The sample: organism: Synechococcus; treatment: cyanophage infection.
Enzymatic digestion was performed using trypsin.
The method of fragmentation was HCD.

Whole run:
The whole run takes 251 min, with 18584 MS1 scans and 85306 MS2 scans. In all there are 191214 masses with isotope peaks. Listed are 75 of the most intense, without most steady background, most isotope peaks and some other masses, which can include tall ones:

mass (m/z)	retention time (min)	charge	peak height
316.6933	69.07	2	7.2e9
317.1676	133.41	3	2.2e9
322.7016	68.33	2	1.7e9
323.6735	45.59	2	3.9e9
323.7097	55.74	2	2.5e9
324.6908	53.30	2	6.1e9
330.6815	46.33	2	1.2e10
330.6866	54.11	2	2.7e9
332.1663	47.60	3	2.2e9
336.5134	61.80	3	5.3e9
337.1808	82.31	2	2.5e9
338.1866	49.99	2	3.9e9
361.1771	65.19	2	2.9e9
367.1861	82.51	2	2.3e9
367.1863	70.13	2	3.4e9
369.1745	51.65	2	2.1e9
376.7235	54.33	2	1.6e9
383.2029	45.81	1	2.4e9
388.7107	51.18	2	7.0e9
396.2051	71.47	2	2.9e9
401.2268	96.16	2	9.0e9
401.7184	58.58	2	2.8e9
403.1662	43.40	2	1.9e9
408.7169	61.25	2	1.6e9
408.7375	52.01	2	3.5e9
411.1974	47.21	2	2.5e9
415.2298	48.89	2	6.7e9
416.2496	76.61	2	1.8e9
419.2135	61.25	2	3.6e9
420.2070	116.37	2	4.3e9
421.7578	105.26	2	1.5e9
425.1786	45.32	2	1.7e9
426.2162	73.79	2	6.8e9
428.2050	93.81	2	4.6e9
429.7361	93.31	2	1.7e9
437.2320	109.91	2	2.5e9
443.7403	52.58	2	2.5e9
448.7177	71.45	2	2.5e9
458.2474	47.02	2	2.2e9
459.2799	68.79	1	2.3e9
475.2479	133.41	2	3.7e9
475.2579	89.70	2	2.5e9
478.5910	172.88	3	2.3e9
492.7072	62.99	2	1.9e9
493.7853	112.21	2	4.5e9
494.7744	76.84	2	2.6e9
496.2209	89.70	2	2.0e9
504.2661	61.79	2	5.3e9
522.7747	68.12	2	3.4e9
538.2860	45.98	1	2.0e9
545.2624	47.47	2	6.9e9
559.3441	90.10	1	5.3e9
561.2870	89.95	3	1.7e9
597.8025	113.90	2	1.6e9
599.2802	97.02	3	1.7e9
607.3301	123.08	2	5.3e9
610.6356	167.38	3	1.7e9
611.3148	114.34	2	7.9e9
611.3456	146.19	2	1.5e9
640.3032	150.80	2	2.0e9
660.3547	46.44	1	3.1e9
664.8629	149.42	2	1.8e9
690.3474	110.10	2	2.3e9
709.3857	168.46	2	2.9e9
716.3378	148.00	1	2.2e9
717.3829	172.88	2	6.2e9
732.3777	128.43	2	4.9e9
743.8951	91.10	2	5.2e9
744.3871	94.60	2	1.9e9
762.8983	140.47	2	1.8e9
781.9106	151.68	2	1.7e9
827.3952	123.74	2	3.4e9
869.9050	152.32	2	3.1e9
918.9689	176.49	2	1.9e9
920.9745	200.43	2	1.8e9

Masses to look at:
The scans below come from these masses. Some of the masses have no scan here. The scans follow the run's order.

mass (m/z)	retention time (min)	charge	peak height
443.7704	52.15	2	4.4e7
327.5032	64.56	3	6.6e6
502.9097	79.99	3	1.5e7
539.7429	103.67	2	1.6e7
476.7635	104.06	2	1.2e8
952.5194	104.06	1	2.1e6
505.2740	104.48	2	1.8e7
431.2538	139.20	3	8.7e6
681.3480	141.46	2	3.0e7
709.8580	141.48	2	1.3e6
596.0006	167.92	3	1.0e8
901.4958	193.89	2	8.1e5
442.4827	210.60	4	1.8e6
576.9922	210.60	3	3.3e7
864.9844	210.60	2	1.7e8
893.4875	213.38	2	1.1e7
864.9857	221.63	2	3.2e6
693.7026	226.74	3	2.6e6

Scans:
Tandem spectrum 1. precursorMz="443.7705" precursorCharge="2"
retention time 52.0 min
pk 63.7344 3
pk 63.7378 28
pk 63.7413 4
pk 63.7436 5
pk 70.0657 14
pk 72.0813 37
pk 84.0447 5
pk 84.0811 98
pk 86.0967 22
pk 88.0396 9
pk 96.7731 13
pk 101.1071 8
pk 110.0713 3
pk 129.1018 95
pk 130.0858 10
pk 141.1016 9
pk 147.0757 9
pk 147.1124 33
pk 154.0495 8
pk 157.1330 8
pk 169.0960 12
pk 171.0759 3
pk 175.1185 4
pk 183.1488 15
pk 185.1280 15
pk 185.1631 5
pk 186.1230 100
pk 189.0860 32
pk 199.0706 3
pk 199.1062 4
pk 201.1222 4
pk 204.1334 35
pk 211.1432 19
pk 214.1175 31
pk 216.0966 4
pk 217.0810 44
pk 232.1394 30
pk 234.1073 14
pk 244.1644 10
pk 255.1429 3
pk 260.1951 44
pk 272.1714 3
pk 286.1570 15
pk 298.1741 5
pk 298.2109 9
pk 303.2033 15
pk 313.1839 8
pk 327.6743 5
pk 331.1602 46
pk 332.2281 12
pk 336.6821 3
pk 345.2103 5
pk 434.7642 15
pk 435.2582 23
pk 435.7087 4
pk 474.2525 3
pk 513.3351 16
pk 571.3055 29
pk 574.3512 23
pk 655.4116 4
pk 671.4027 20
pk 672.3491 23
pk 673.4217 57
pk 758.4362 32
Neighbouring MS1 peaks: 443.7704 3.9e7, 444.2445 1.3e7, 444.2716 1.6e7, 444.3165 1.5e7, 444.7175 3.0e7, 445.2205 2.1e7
Labelled peaks: -
What it could be: unassigned

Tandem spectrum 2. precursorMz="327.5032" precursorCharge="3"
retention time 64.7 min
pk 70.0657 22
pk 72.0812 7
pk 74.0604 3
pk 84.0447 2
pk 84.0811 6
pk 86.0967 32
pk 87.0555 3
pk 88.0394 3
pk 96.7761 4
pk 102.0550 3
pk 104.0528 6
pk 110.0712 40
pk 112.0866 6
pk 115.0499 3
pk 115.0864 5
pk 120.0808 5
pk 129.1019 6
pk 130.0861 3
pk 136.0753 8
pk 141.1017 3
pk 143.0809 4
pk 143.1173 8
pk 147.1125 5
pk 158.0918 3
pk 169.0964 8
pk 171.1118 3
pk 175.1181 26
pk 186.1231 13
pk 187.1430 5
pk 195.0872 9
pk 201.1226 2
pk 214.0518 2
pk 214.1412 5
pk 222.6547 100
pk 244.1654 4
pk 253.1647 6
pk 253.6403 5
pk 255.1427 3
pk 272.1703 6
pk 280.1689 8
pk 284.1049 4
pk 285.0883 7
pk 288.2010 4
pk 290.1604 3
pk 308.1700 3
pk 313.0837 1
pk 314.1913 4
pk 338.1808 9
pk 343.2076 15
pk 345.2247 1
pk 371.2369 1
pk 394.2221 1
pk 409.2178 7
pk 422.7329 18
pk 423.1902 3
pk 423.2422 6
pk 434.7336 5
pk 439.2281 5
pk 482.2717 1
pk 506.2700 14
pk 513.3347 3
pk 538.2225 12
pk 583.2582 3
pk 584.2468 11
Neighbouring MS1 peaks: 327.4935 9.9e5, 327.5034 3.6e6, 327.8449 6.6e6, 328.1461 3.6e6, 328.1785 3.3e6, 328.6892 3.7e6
Labelled peaks:
175.1181 → y1 +R
338.1808 → y2 +Y
409.2178 → y3 +A
506.2700 → y4 +P
253.6403 → y4^2
158.0918 → y1-17
70.0657 → imm P
74.0604 → imm T
104.0528 → imm M
112.0866 → imm R-17
136.0753 → imm Y
What it could be:
1. GTK[+57.0215]MPAYR | low
2. [+57.0215]-GTKMPAYR | very low
3. GTKM[+57.0215]PAYR | very low

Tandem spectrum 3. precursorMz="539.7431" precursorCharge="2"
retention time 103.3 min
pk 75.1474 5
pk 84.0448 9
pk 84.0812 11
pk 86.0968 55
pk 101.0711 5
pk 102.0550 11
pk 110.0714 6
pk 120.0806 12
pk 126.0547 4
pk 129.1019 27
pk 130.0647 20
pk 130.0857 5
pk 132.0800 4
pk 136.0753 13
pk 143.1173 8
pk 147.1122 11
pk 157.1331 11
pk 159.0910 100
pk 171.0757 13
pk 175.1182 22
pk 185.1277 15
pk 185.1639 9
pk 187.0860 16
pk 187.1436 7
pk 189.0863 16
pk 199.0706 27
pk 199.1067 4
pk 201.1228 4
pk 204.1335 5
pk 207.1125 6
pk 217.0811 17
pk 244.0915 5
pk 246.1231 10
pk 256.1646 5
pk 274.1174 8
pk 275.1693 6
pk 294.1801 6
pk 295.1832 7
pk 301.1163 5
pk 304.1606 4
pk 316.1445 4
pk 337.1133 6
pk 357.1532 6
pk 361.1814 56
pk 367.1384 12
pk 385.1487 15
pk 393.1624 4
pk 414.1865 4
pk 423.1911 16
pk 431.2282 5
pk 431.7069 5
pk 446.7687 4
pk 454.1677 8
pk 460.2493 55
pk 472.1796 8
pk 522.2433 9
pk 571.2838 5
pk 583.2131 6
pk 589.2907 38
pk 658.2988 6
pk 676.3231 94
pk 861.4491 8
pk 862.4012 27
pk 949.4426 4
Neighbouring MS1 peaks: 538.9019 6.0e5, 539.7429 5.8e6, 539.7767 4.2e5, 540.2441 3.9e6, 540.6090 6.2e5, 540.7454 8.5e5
Labelled peaks:
175.1182 → y1 +R
304.1606 → y2 +E
361.1814 → y3 +G
460.2493 → y4 +V
589.2907 → y5 +Q[+0.9840]
676.3231 → y6 +S
862.4012 → y7 +W
431.7069 → y7^2
217.0811 → b2 +ES
571.2838 → y5-18
423.1911 → y7-17^2
199.0706 → b2-18
385.1487 → b3-18
472.1796 → b4-18
102.0550 → a1
189.0863 → a2
246.1231 → int. SW-28
274.1174 → int. SW
84.0448 → imm E-18
159.0910 → imm W
What it could be:
1. ESWSQ[+0.9840]VGER | high

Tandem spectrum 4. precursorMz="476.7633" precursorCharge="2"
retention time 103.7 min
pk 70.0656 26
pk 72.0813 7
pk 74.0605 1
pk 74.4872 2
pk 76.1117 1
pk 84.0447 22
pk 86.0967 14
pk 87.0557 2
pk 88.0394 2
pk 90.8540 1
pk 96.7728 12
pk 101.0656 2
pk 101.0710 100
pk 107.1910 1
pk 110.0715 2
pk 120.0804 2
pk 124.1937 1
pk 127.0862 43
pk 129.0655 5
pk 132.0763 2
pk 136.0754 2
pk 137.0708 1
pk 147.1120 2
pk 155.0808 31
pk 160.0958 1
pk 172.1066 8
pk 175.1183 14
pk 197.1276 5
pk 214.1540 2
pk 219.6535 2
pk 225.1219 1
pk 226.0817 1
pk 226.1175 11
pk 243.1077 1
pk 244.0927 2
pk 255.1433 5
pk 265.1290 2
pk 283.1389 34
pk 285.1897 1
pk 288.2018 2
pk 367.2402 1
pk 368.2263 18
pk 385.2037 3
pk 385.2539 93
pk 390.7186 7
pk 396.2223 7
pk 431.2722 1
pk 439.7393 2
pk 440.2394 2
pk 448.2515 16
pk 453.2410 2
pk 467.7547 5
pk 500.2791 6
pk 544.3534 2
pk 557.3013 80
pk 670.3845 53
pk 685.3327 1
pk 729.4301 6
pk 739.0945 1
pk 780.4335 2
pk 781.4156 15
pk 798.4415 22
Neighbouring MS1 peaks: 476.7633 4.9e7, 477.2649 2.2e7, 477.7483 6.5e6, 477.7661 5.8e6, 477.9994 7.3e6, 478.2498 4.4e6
Labelled peaks:
175.1183 → y1 +R
288.2018 → y2 +I
385.2539 → y3 +P
500.2791 → y4 +D
557.3013 → y5 +G
670.3845 → y6 +I
798.4415 → y7 +Q
448.2515 → y8^2 +P
155.0808 → b2 +GP
283.1389 → b3 +Q
396.2223 → b4 +I
453.2410 → b5 +G
368.2263 → y3-17
780.4335 → y7-18
781.4156 → y7-17
390.7186 → y7-18^2
439.7393 → y8-17^2
137.0708 → b2-18
265.1290 → b3-18
127.0862 → a2
255.1433 → a3
467.7547 → precursor-18^2
226.1175 → int. PQ
70.0656 → imm P
84.0447 → imm Q-17
86.0967 → imm L/I
88.0394 → imm D
101.0710 → imm Q
440.2394 → y8-17^2+i
What it could be:
1. GPQIGDPIR | high

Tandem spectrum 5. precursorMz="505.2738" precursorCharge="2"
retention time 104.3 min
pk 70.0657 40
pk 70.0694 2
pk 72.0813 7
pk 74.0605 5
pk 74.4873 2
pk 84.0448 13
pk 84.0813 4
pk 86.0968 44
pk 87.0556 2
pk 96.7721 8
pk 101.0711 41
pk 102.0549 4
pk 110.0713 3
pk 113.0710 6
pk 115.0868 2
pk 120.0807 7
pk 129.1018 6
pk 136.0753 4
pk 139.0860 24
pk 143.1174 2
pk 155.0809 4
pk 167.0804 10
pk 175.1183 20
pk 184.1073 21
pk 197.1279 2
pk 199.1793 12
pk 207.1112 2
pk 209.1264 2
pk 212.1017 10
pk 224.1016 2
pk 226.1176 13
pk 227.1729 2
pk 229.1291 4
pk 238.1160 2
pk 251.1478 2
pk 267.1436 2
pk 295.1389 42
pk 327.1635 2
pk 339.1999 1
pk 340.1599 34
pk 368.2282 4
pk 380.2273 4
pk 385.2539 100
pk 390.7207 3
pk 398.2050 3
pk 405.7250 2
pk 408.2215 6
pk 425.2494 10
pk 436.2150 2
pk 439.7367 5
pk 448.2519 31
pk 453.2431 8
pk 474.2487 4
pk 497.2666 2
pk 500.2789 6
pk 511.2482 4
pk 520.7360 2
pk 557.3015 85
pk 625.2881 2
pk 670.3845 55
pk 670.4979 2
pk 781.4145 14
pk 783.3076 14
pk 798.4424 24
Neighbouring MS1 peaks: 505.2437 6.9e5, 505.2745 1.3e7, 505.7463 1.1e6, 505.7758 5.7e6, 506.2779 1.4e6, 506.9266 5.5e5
Compared with scan 4, this peptide measures about 57.02 Da heavier. Recurring here: that scan's y1, y3, y4, y5, y6, y7 and y8^2. Shifted by that mass: scan 4's b2 to 212.1017, b3 to 340.1599, b4 to 453.2431.
Labelled peaks:
175.1183 → y1 +R
385.2539 → y3 +PI
500.2789 → y4 +D
557.3015 → y5 +G
670.3845 → y6 +I
798.4424 → y7 +Q
448.2519 → y8^2 +P
212.1017 → b2 +[+57.0215]-GP
340.1599 → b3 +Q
453.2431 → b4 +I
625.2881 → b6 +GD
368.2282 → y3-17
781.4145 → y7-17
390.7207 → y7-18^2
439.7367 → y8-17^2
436.2150 → b4-17
87.0556 → a1
184.1073 → a2
425.2494 → a4
226.1176 → int. PQ
339.1999 → int. PQI
511.2482 → int. PQIGD
70.0657 → imm P
84.0448 → imm Q-17
86.0968 → imm L/I
101.0711 → imm Q
What it could be:
1. [+57.0215]-GPQIGDPIR | fairly high

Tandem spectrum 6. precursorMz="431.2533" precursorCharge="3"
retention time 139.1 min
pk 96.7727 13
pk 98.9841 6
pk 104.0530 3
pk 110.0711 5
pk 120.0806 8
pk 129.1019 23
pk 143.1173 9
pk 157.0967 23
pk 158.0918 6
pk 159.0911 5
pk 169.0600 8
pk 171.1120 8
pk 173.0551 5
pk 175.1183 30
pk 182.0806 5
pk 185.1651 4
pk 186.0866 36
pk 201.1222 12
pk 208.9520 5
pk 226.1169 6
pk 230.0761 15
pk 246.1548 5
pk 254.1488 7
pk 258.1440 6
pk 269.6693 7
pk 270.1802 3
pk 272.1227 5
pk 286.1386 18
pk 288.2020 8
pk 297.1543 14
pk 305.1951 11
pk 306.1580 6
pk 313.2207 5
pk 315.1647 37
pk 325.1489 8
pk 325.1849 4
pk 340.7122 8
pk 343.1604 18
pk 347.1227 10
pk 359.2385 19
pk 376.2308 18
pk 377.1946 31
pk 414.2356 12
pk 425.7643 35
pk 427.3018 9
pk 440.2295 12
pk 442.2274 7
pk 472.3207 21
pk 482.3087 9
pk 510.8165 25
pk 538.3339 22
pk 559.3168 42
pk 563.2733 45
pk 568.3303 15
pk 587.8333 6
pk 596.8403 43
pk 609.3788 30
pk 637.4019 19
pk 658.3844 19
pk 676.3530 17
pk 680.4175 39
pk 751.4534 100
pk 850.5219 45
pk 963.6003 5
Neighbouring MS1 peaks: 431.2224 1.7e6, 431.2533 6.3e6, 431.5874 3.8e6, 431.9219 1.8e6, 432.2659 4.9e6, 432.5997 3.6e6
Labelled peaks:
175.1183 → y1 +R
246.1548 → y2 +A
359.2385 → y3 +I
472.3207 → y4 +I
609.3788 → y5 +H
305.1951 → y5^2
680.4175 → y6 +A
340.7122 → y6^2
751.4534 → y7 +A
376.2308 → y7^2
850.5219 → y8 +V
425.7643 → y8^2
963.6003 → y9 +L
482.3087 → y9^2
510.8165 → y10^2 +G
568.3303 → y11^2 +D
596.8403 → y12^2 +G
157.0967 → b2 +VG
272.1227 → b3 +D
442.2274 → b5 +GL
559.3168 → b12^2
158.0918 → y1-17
587.8333 → y12-18^2
129.1019 → a2
414.2356 → a5
143.1173 → int. GL-28
171.1120 → int. GL
173.0551 → int. GD
230.0761 → int. GDG
270.1802 → int. GLV
286.1386 → int. DGL
343.1604 → int. GDGL
110.0711 → imm H
What it could be:
1. VGDGLVAAHIIAR | high

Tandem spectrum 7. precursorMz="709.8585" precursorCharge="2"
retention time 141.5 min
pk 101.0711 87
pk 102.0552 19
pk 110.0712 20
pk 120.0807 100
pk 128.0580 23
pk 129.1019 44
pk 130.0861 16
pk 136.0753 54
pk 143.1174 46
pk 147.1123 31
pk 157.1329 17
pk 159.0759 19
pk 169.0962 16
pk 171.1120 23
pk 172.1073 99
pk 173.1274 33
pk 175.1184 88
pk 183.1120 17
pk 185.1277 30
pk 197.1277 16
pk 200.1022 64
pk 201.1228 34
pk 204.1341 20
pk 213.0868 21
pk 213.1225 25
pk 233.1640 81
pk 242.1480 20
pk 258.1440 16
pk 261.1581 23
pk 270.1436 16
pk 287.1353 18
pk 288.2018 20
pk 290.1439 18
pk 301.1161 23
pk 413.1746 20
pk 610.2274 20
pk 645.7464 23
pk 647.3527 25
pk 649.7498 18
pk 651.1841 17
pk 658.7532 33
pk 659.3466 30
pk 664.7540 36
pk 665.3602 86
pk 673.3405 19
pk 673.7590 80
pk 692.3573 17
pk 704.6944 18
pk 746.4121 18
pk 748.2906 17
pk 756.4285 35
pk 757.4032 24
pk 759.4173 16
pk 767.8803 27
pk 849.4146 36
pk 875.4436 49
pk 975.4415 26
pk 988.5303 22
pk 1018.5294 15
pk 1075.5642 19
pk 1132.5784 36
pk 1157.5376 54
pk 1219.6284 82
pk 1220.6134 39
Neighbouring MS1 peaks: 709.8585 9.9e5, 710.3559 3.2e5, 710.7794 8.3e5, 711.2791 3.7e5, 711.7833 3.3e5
Labelled peaks:
175.1184 → y1 +R
288.2018 → y2 +L
746.4121 → y6
875.4436 → y7 +E
988.5303 → y8 +I
1075.5642 → y9 +S
1132.5784 → y10 +G
1219.6284 → y11 +S
200.1022 → b2 +[+57.0215]-AA
287.1353 → b3 +S
413.1746 → b5-18
101.0711 → a1
172.1073 → a2
258.1440 → int. GSI
102.0552 → imm E
What it could be:
1. [+57.0215]-AASGSIEEVTELR | medium

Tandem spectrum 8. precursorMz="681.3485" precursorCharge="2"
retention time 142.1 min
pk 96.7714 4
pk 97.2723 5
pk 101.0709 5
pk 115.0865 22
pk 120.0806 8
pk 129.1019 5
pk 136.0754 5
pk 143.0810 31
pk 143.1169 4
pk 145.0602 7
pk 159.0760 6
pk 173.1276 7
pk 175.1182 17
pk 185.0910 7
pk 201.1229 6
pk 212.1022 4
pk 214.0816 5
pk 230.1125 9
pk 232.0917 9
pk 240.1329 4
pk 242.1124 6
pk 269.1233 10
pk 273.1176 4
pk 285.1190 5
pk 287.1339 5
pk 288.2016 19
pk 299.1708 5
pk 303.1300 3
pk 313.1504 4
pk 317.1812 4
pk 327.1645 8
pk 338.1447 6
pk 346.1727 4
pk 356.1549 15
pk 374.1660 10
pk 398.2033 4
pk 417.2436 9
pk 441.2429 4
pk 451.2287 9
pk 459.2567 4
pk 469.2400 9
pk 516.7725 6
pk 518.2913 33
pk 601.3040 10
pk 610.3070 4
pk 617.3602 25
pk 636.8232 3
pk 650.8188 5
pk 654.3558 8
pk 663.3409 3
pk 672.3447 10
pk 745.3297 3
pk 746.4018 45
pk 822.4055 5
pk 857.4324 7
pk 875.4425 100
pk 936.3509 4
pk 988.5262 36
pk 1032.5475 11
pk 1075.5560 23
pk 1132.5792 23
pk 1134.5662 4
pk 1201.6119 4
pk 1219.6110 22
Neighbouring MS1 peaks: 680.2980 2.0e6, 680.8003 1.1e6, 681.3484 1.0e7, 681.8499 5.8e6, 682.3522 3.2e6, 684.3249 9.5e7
Labelled peaks:
175.1182 → y1 +R
288.2016 → y2 +L
417.2436 → y3 +E
518.2913 → y4 +T
617.3602 → y5 +V
746.4018 → y6 +E
875.4425 → y7 +E
988.5262 → y8 +I
1075.5560 → y9 +S
1132.5792 → y10 +G
1219.6110 → y11 +S
610.3070 → y11^2
143.0810 → b2 +AA
230.1125 → b3 +S
287.1339 → b4 +G
374.1660 → b5 +S
745.3297 → b8 +IEE
857.4324 → y7-18
601.3040 → y11-18^2
636.8232 → y12-18^2
212.1022 → b3-18
269.1233 → b4-18
356.1549 → b5-18
469.2400 → b6-18
115.0865 → a2
346.1727 → a5
672.3447 → precursor-18^2
145.0602 → int. SG
159.0760 → int. AS
173.1276 → int. SI-28
201.1229 → int. SI
214.0816 → int. SGS-18
232.0917 → int. SGS
303.1300 → int. ASGS
What it could be:
1. AASGSIEEVTELR | high

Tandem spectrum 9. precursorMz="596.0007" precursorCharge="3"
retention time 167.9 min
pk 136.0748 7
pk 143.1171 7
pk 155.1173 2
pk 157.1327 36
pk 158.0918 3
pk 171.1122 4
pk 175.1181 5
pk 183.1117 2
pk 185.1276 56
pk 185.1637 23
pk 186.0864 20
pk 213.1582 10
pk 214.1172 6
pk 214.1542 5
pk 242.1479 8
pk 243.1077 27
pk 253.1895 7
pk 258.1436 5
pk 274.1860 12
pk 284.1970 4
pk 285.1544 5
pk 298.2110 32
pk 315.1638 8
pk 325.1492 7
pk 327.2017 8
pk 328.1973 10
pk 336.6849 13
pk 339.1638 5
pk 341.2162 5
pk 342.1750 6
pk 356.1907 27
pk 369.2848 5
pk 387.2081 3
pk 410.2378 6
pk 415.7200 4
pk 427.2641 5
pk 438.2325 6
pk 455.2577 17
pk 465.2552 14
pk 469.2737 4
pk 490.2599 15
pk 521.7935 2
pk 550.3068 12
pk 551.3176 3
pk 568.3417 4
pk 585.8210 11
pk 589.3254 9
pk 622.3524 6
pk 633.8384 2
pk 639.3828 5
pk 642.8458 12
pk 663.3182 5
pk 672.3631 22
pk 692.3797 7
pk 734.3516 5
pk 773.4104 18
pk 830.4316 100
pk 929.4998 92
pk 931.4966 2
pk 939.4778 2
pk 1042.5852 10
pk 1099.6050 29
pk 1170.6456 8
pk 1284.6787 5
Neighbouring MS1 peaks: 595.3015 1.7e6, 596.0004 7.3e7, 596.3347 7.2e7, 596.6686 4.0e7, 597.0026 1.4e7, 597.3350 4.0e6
Labelled peaks: -
What it could be: unassigned

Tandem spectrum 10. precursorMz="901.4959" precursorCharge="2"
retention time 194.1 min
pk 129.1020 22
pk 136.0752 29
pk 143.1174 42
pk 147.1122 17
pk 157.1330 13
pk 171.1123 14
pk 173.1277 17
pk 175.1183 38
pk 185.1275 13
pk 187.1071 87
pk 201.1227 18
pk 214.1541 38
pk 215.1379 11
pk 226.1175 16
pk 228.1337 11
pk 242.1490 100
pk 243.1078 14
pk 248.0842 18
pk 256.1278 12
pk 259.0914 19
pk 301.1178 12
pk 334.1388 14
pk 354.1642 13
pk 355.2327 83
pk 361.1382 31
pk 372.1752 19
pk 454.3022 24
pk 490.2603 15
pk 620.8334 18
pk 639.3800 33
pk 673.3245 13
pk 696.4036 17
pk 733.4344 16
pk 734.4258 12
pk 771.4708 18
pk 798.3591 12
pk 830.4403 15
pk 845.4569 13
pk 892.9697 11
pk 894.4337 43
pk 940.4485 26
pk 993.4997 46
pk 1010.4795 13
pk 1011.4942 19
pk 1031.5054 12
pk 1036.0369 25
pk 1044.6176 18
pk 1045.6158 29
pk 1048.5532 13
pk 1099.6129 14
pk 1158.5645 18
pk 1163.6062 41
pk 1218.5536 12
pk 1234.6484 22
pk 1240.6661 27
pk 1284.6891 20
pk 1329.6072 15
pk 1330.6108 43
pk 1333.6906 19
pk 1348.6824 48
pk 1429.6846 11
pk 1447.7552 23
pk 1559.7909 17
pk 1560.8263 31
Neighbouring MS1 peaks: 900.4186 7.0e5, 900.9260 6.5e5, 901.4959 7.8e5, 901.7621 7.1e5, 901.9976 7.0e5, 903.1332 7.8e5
Labelled peaks:
175.1183 → y1 +R
490.2603 → y4 +SEV
894.4337 → y8
993.4997 → y9 +V
1163.6062 → y11 +GI
1234.6484 → y12 +A
1348.6824 → y13 +N
1447.7552 → y14 +V
1560.8263 → y15 +L
171.1123 → b1 +[+57.0215]-I
242.1490 → b2 +A
355.2327 → b3 +L
454.3022 → b4 +V
639.3800 → b6 +NA
696.4036 → b7 +G
1099.6129 → y11-64
1284.6891 → y13-64
143.1174 → a1
214.1541 → a2
157.1330 → int. AL-28
173.1277 → int. TV-28
185.1275 → int. AL
187.1071 → int. VS
201.1227 → int. TV
243.1078 → int. NAG
What it could be:
1. [+57.0215]-IALVNAGIVGM[+15.9949]TVSEVR | fairly high

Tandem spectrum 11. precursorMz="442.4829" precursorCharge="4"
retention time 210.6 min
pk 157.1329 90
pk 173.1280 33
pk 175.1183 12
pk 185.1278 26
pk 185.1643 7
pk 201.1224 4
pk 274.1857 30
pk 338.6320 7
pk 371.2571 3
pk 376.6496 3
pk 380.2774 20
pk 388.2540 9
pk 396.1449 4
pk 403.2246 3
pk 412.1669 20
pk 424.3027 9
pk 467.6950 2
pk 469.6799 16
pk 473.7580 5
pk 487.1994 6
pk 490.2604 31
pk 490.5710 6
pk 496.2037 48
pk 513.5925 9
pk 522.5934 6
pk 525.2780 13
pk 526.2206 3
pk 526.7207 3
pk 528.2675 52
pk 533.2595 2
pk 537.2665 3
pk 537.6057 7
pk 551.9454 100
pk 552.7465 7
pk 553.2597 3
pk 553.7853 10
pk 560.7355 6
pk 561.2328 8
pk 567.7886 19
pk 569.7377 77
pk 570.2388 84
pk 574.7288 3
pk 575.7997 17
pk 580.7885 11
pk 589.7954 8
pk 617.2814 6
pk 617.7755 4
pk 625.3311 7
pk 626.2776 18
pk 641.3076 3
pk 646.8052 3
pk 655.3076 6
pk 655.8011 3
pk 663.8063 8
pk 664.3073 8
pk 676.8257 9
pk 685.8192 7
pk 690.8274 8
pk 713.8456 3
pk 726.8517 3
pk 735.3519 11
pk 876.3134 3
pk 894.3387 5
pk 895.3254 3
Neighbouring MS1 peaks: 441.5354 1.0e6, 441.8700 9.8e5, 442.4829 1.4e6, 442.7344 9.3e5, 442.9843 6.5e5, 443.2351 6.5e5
Labelled peaks: -
What it could be: unidentified

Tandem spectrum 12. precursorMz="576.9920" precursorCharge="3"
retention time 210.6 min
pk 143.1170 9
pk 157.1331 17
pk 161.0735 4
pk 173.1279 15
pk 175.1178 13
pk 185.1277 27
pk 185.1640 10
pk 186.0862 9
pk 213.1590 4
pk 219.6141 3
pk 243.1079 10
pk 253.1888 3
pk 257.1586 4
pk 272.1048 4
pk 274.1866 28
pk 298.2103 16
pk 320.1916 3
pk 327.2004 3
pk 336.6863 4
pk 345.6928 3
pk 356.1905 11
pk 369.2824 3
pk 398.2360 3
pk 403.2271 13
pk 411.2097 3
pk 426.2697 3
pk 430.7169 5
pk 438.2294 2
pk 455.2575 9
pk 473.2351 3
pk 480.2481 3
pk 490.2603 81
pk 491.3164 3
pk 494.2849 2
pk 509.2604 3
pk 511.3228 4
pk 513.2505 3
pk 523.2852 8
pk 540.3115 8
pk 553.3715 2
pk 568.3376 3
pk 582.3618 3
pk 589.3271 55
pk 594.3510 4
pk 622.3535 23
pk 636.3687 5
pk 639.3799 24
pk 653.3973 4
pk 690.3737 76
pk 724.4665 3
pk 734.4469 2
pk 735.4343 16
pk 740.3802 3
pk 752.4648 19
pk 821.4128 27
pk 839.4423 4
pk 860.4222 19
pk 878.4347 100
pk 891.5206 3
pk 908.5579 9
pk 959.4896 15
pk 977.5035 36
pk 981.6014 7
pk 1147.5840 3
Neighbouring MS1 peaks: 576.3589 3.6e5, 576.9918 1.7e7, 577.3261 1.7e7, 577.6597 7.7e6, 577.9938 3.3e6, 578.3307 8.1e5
Against scan 10, the neutral mass is about 73.02 Da lighter. Recurring here: scan 10's y1 and y4. Moved by the same mass: that scan's y8 to 821.4128 (y7 here).
Labelled peaks:
175.1178 → y1 +R
274.1866 → y2 +V
403.2271 → y3 +E
490.2603 → y4 +S
589.3271 → y5 +V
690.3737 → y6 +T
345.6928 → y6^2
821.4128 → y7 +M
411.2097 → y7^2
878.4347 → y8 +G
977.5035 → y9 +V
185.1277 → b2 +IA
298.2103 → b3 +L
511.3228 → b5 +VN
582.3618 → b6 +A
639.3799 → b7 +G
752.4648 → b8 +I
908.5579 → b10 +VG
257.1586 → y2-17
473.2351 → y4-17
336.6863 → y6-18^2
860.4222 → y8-18
430.7169 → y8-18^2
959.4896 → y9-18
480.2481 → y9-18^2
622.3535 → b7-17
734.4469 → b8-18
735.4343 → b8-17
891.5206 → b10-17
157.1331 → a2
724.4665 → a8
185.1640 → int. LV-28
186.0862 → int. NA
213.1590 → int. LV
243.1079 → int. NAG
327.2004 → int. LVN
356.1905 → int. NAGI
398.2360 → int. ALVN
What it could be:
1. IALVNAGIVGMTVSEVR | high

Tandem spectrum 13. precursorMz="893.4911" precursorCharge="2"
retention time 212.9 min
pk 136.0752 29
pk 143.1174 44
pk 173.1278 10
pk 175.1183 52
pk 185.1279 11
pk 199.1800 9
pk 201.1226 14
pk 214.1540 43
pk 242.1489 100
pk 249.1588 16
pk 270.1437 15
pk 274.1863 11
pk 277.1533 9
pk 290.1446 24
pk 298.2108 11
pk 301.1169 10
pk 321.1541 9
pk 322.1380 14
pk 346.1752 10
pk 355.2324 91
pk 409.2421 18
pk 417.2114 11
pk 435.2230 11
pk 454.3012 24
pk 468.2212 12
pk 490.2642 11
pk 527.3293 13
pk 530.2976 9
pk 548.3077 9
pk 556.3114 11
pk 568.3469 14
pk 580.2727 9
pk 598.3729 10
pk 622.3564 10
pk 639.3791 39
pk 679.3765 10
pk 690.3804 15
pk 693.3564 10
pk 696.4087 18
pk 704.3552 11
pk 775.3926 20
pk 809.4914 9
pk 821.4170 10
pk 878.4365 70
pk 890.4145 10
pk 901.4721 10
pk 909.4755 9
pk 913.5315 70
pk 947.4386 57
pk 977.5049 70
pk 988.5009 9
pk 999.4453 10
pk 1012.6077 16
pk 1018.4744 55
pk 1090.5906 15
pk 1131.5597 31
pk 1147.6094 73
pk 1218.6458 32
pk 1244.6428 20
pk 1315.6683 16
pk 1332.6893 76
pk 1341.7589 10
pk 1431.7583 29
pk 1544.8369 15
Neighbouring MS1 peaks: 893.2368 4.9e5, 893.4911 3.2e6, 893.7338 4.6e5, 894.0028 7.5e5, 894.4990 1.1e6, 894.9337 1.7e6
Relative to scan 12, this peptide measures about 57.01 Da heavier. The peaks in common include that scan's y1, y2, y4, y6, y7, y8 and y9. Moved by the same mass: that scan's b2 to 242.1489, b3 to 355.2324, b5 to 568.3469, b6 to 639.3791, b8 to 809.4914.
Labelled peaks:
175.1183 → y1 +R
274.1863 → y2 +V
490.2642 → y4 +SE
690.3804 → y6 +TV
821.4170 → y7 +M
878.4365 → y8 +G
977.5049 → y9 +V
1090.5906 → y10 +I
1147.6094 → y11 +G
1218.6458 → y12 +A
1332.6893 → y13 +N
1431.7583 → y14 +V
1544.8369 → y15 +L
242.1489 → b2 +[+57.0215]-IA
355.2324 → b3 +L
454.3012 → b4 +V
568.3469 → b5 +N
639.3791 → b6 +A
809.4914 → b8 +GI
1315.6683 → y13-17
622.3564 → b6-17
679.3765 → b7-17
143.1174 → a1
214.1540 → a2
173.1278 → int. TV-28
185.1279 → int. AL
201.1226 → int. TV
What it could be:
1. [+57.0215]-IALVNAGIVGMTVSEVR | medium

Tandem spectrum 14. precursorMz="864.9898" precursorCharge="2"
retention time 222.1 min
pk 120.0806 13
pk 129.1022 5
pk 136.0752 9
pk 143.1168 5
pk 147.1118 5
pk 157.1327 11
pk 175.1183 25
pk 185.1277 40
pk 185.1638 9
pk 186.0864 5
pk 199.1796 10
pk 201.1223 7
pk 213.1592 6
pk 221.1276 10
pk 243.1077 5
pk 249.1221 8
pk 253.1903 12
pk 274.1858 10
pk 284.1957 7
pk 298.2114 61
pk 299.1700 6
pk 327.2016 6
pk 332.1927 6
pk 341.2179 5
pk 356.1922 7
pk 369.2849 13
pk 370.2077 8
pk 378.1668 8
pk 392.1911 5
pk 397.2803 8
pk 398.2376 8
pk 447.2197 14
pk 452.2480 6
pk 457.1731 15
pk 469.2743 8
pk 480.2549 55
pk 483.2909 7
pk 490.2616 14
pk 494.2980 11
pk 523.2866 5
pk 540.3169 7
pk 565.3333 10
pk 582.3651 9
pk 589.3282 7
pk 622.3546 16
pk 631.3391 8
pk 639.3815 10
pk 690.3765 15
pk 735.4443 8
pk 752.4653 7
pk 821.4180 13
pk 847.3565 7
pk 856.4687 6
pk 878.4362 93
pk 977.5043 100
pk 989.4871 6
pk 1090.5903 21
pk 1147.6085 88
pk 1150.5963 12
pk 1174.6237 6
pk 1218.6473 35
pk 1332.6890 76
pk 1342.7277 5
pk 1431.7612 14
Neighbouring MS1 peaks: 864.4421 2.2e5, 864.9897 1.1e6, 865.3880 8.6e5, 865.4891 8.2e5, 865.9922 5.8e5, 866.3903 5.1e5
Same neutral mass as scan 12, at another charge, but 11 min later. Shared peaks include scan 12's y1, y2, y4, y5, y6, y7, y8 and y9.
Labelled peaks:
175.1183 → y1 +R
274.1858 → y2 +V
490.2616 → y4 +SE
589.3282 → y5 +V
690.3765 → y6 +T
821.4180 → y7 +M
878.4362 → y8 +G
977.5043 → y9 +V
1090.5903 → y10 +I
1147.6085 → y11 +G
1218.6473 → y12 +A
1332.6890 → y13 +N
1431.7612 → y14 +V
185.1277 → b2 +IA
298.2114 → b3 +L
397.2803 → b4 +V
582.3651 → b6 +NA
639.3815 → b7 +G
752.4653 → b8 +I
480.2549 → y9-18^2
494.2980 → b5-17
565.3333 → b6-17
622.3546 → b7-17
735.4443 → b8-17
157.1327 → a2
369.2849 → a4
856.4687 → precursor-17^2
185.1638 → int. LV-28
186.0864 → int. NA
201.1223 → int. TV
213.1592 → int. LV
243.1077 → int. NAG
284.1957 → int. ALV
327.2016 → int. LVN
341.2179 → int. AGIV
356.1922 → int. NAGI
398.2376 → int. ALVN
What it could be:
1. IALVNAGIVGMTVSEVR | high

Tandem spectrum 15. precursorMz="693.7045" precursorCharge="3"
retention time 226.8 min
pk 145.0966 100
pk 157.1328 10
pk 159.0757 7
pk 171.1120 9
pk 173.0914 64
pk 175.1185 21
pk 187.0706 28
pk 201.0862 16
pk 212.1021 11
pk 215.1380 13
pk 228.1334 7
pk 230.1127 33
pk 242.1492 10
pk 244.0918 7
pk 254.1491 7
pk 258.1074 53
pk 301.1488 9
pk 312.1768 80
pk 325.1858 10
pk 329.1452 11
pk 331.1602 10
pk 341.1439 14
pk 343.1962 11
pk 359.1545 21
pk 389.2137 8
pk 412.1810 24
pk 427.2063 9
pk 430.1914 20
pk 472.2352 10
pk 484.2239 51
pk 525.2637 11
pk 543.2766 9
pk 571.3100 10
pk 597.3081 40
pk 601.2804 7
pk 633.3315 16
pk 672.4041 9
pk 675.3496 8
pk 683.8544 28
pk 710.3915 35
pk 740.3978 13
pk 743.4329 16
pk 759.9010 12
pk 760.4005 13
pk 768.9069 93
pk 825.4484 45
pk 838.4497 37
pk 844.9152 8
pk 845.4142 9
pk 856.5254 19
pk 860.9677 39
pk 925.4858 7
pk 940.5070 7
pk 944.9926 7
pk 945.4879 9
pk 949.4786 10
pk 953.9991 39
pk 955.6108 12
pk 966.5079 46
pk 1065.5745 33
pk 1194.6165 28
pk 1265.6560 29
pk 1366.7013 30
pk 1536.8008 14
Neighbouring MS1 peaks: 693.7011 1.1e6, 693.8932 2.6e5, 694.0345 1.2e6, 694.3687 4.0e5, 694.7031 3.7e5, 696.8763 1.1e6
Labelled peaks:
175.1185 → y1 +R
312.1768 → y2 +H
427.2063 → y3 +D
484.2239 → y4 +G
597.3081 → y5 +L
710.3915 → y6 +L
838.4497 → y7 +Q
966.5079 → y8 +Q
1065.5745 → y9 +V
1194.6165 → y10 +E
1265.6560 → y11 +A
633.3315 → y11^2
1366.7013 → y12 +T
683.8544 → y12^2
740.3978 → y13^2 +L
1536.8008 → y14 +G
768.9069 → y14^2
825.4484 → y15^2 +I
860.9677 → y16^2 +A
925.4858 → y17^2 +E
953.9991 → y18^2 +G
173.0914 → b2 +TA
230.1127 → b3 +G
359.1545 → b4 +E
430.1914 → b5 +A
543.2766 → b6 +I
949.4786 → y8-17
759.9010 → y14-18^2
760.4005 → y14-17^2
944.9926 → y18-18^2
945.4879 → y18-17^2
212.1021 → b3-18
341.1439 → b4-18
412.1810 → b5-18
525.2637 → b6-18
145.0966 → a2
331.1602 → a4
159.0757 → int. GE-28
171.1120 → int. IG
187.0706 → int. GE
201.0862 → int. EA
215.1380 → int. LT
228.1334 → int. VQ
242.1492 → int. QL
258.1074 → int. AGE
329.1452 → int. AGEA
343.1962 → int. GLTA
What it could be:
1. TAGEAIGLTAEVQQLLGDHR | fairly high

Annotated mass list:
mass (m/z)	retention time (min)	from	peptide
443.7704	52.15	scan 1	not assigned
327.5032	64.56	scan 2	GTK[+57.0215]MPAYR (site uncertain)
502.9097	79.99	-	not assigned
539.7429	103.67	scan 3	ESWSQ[+0.9840]VGER
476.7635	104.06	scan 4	GPQIGDPIR
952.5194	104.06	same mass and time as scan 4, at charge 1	GPQIGDPIR
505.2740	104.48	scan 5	[+57.0215]-GPQIGDPIR
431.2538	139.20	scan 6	VGDGLVAAHIIAR
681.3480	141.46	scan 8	AASGSIEEVTELR
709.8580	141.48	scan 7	[+57.0215]-AASGSIEEVTELR (uncertain)
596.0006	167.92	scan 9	not assigned
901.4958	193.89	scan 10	[+57.0215]-IALVNAGIVGM[+15.9949]TVSEVR
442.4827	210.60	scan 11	not assigned
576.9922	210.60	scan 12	IALVNAGIVGMTVSEVR
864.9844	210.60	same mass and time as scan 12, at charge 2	IALVNAGIVGMTVSEVR
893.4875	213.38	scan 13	[+57.0215]-IALVNAGIVGMTVSEVR (uncertain)
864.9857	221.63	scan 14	IALVNAGIVGMTVSEVR
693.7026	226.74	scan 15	TAGEAIGLTAEVQQLLGDHR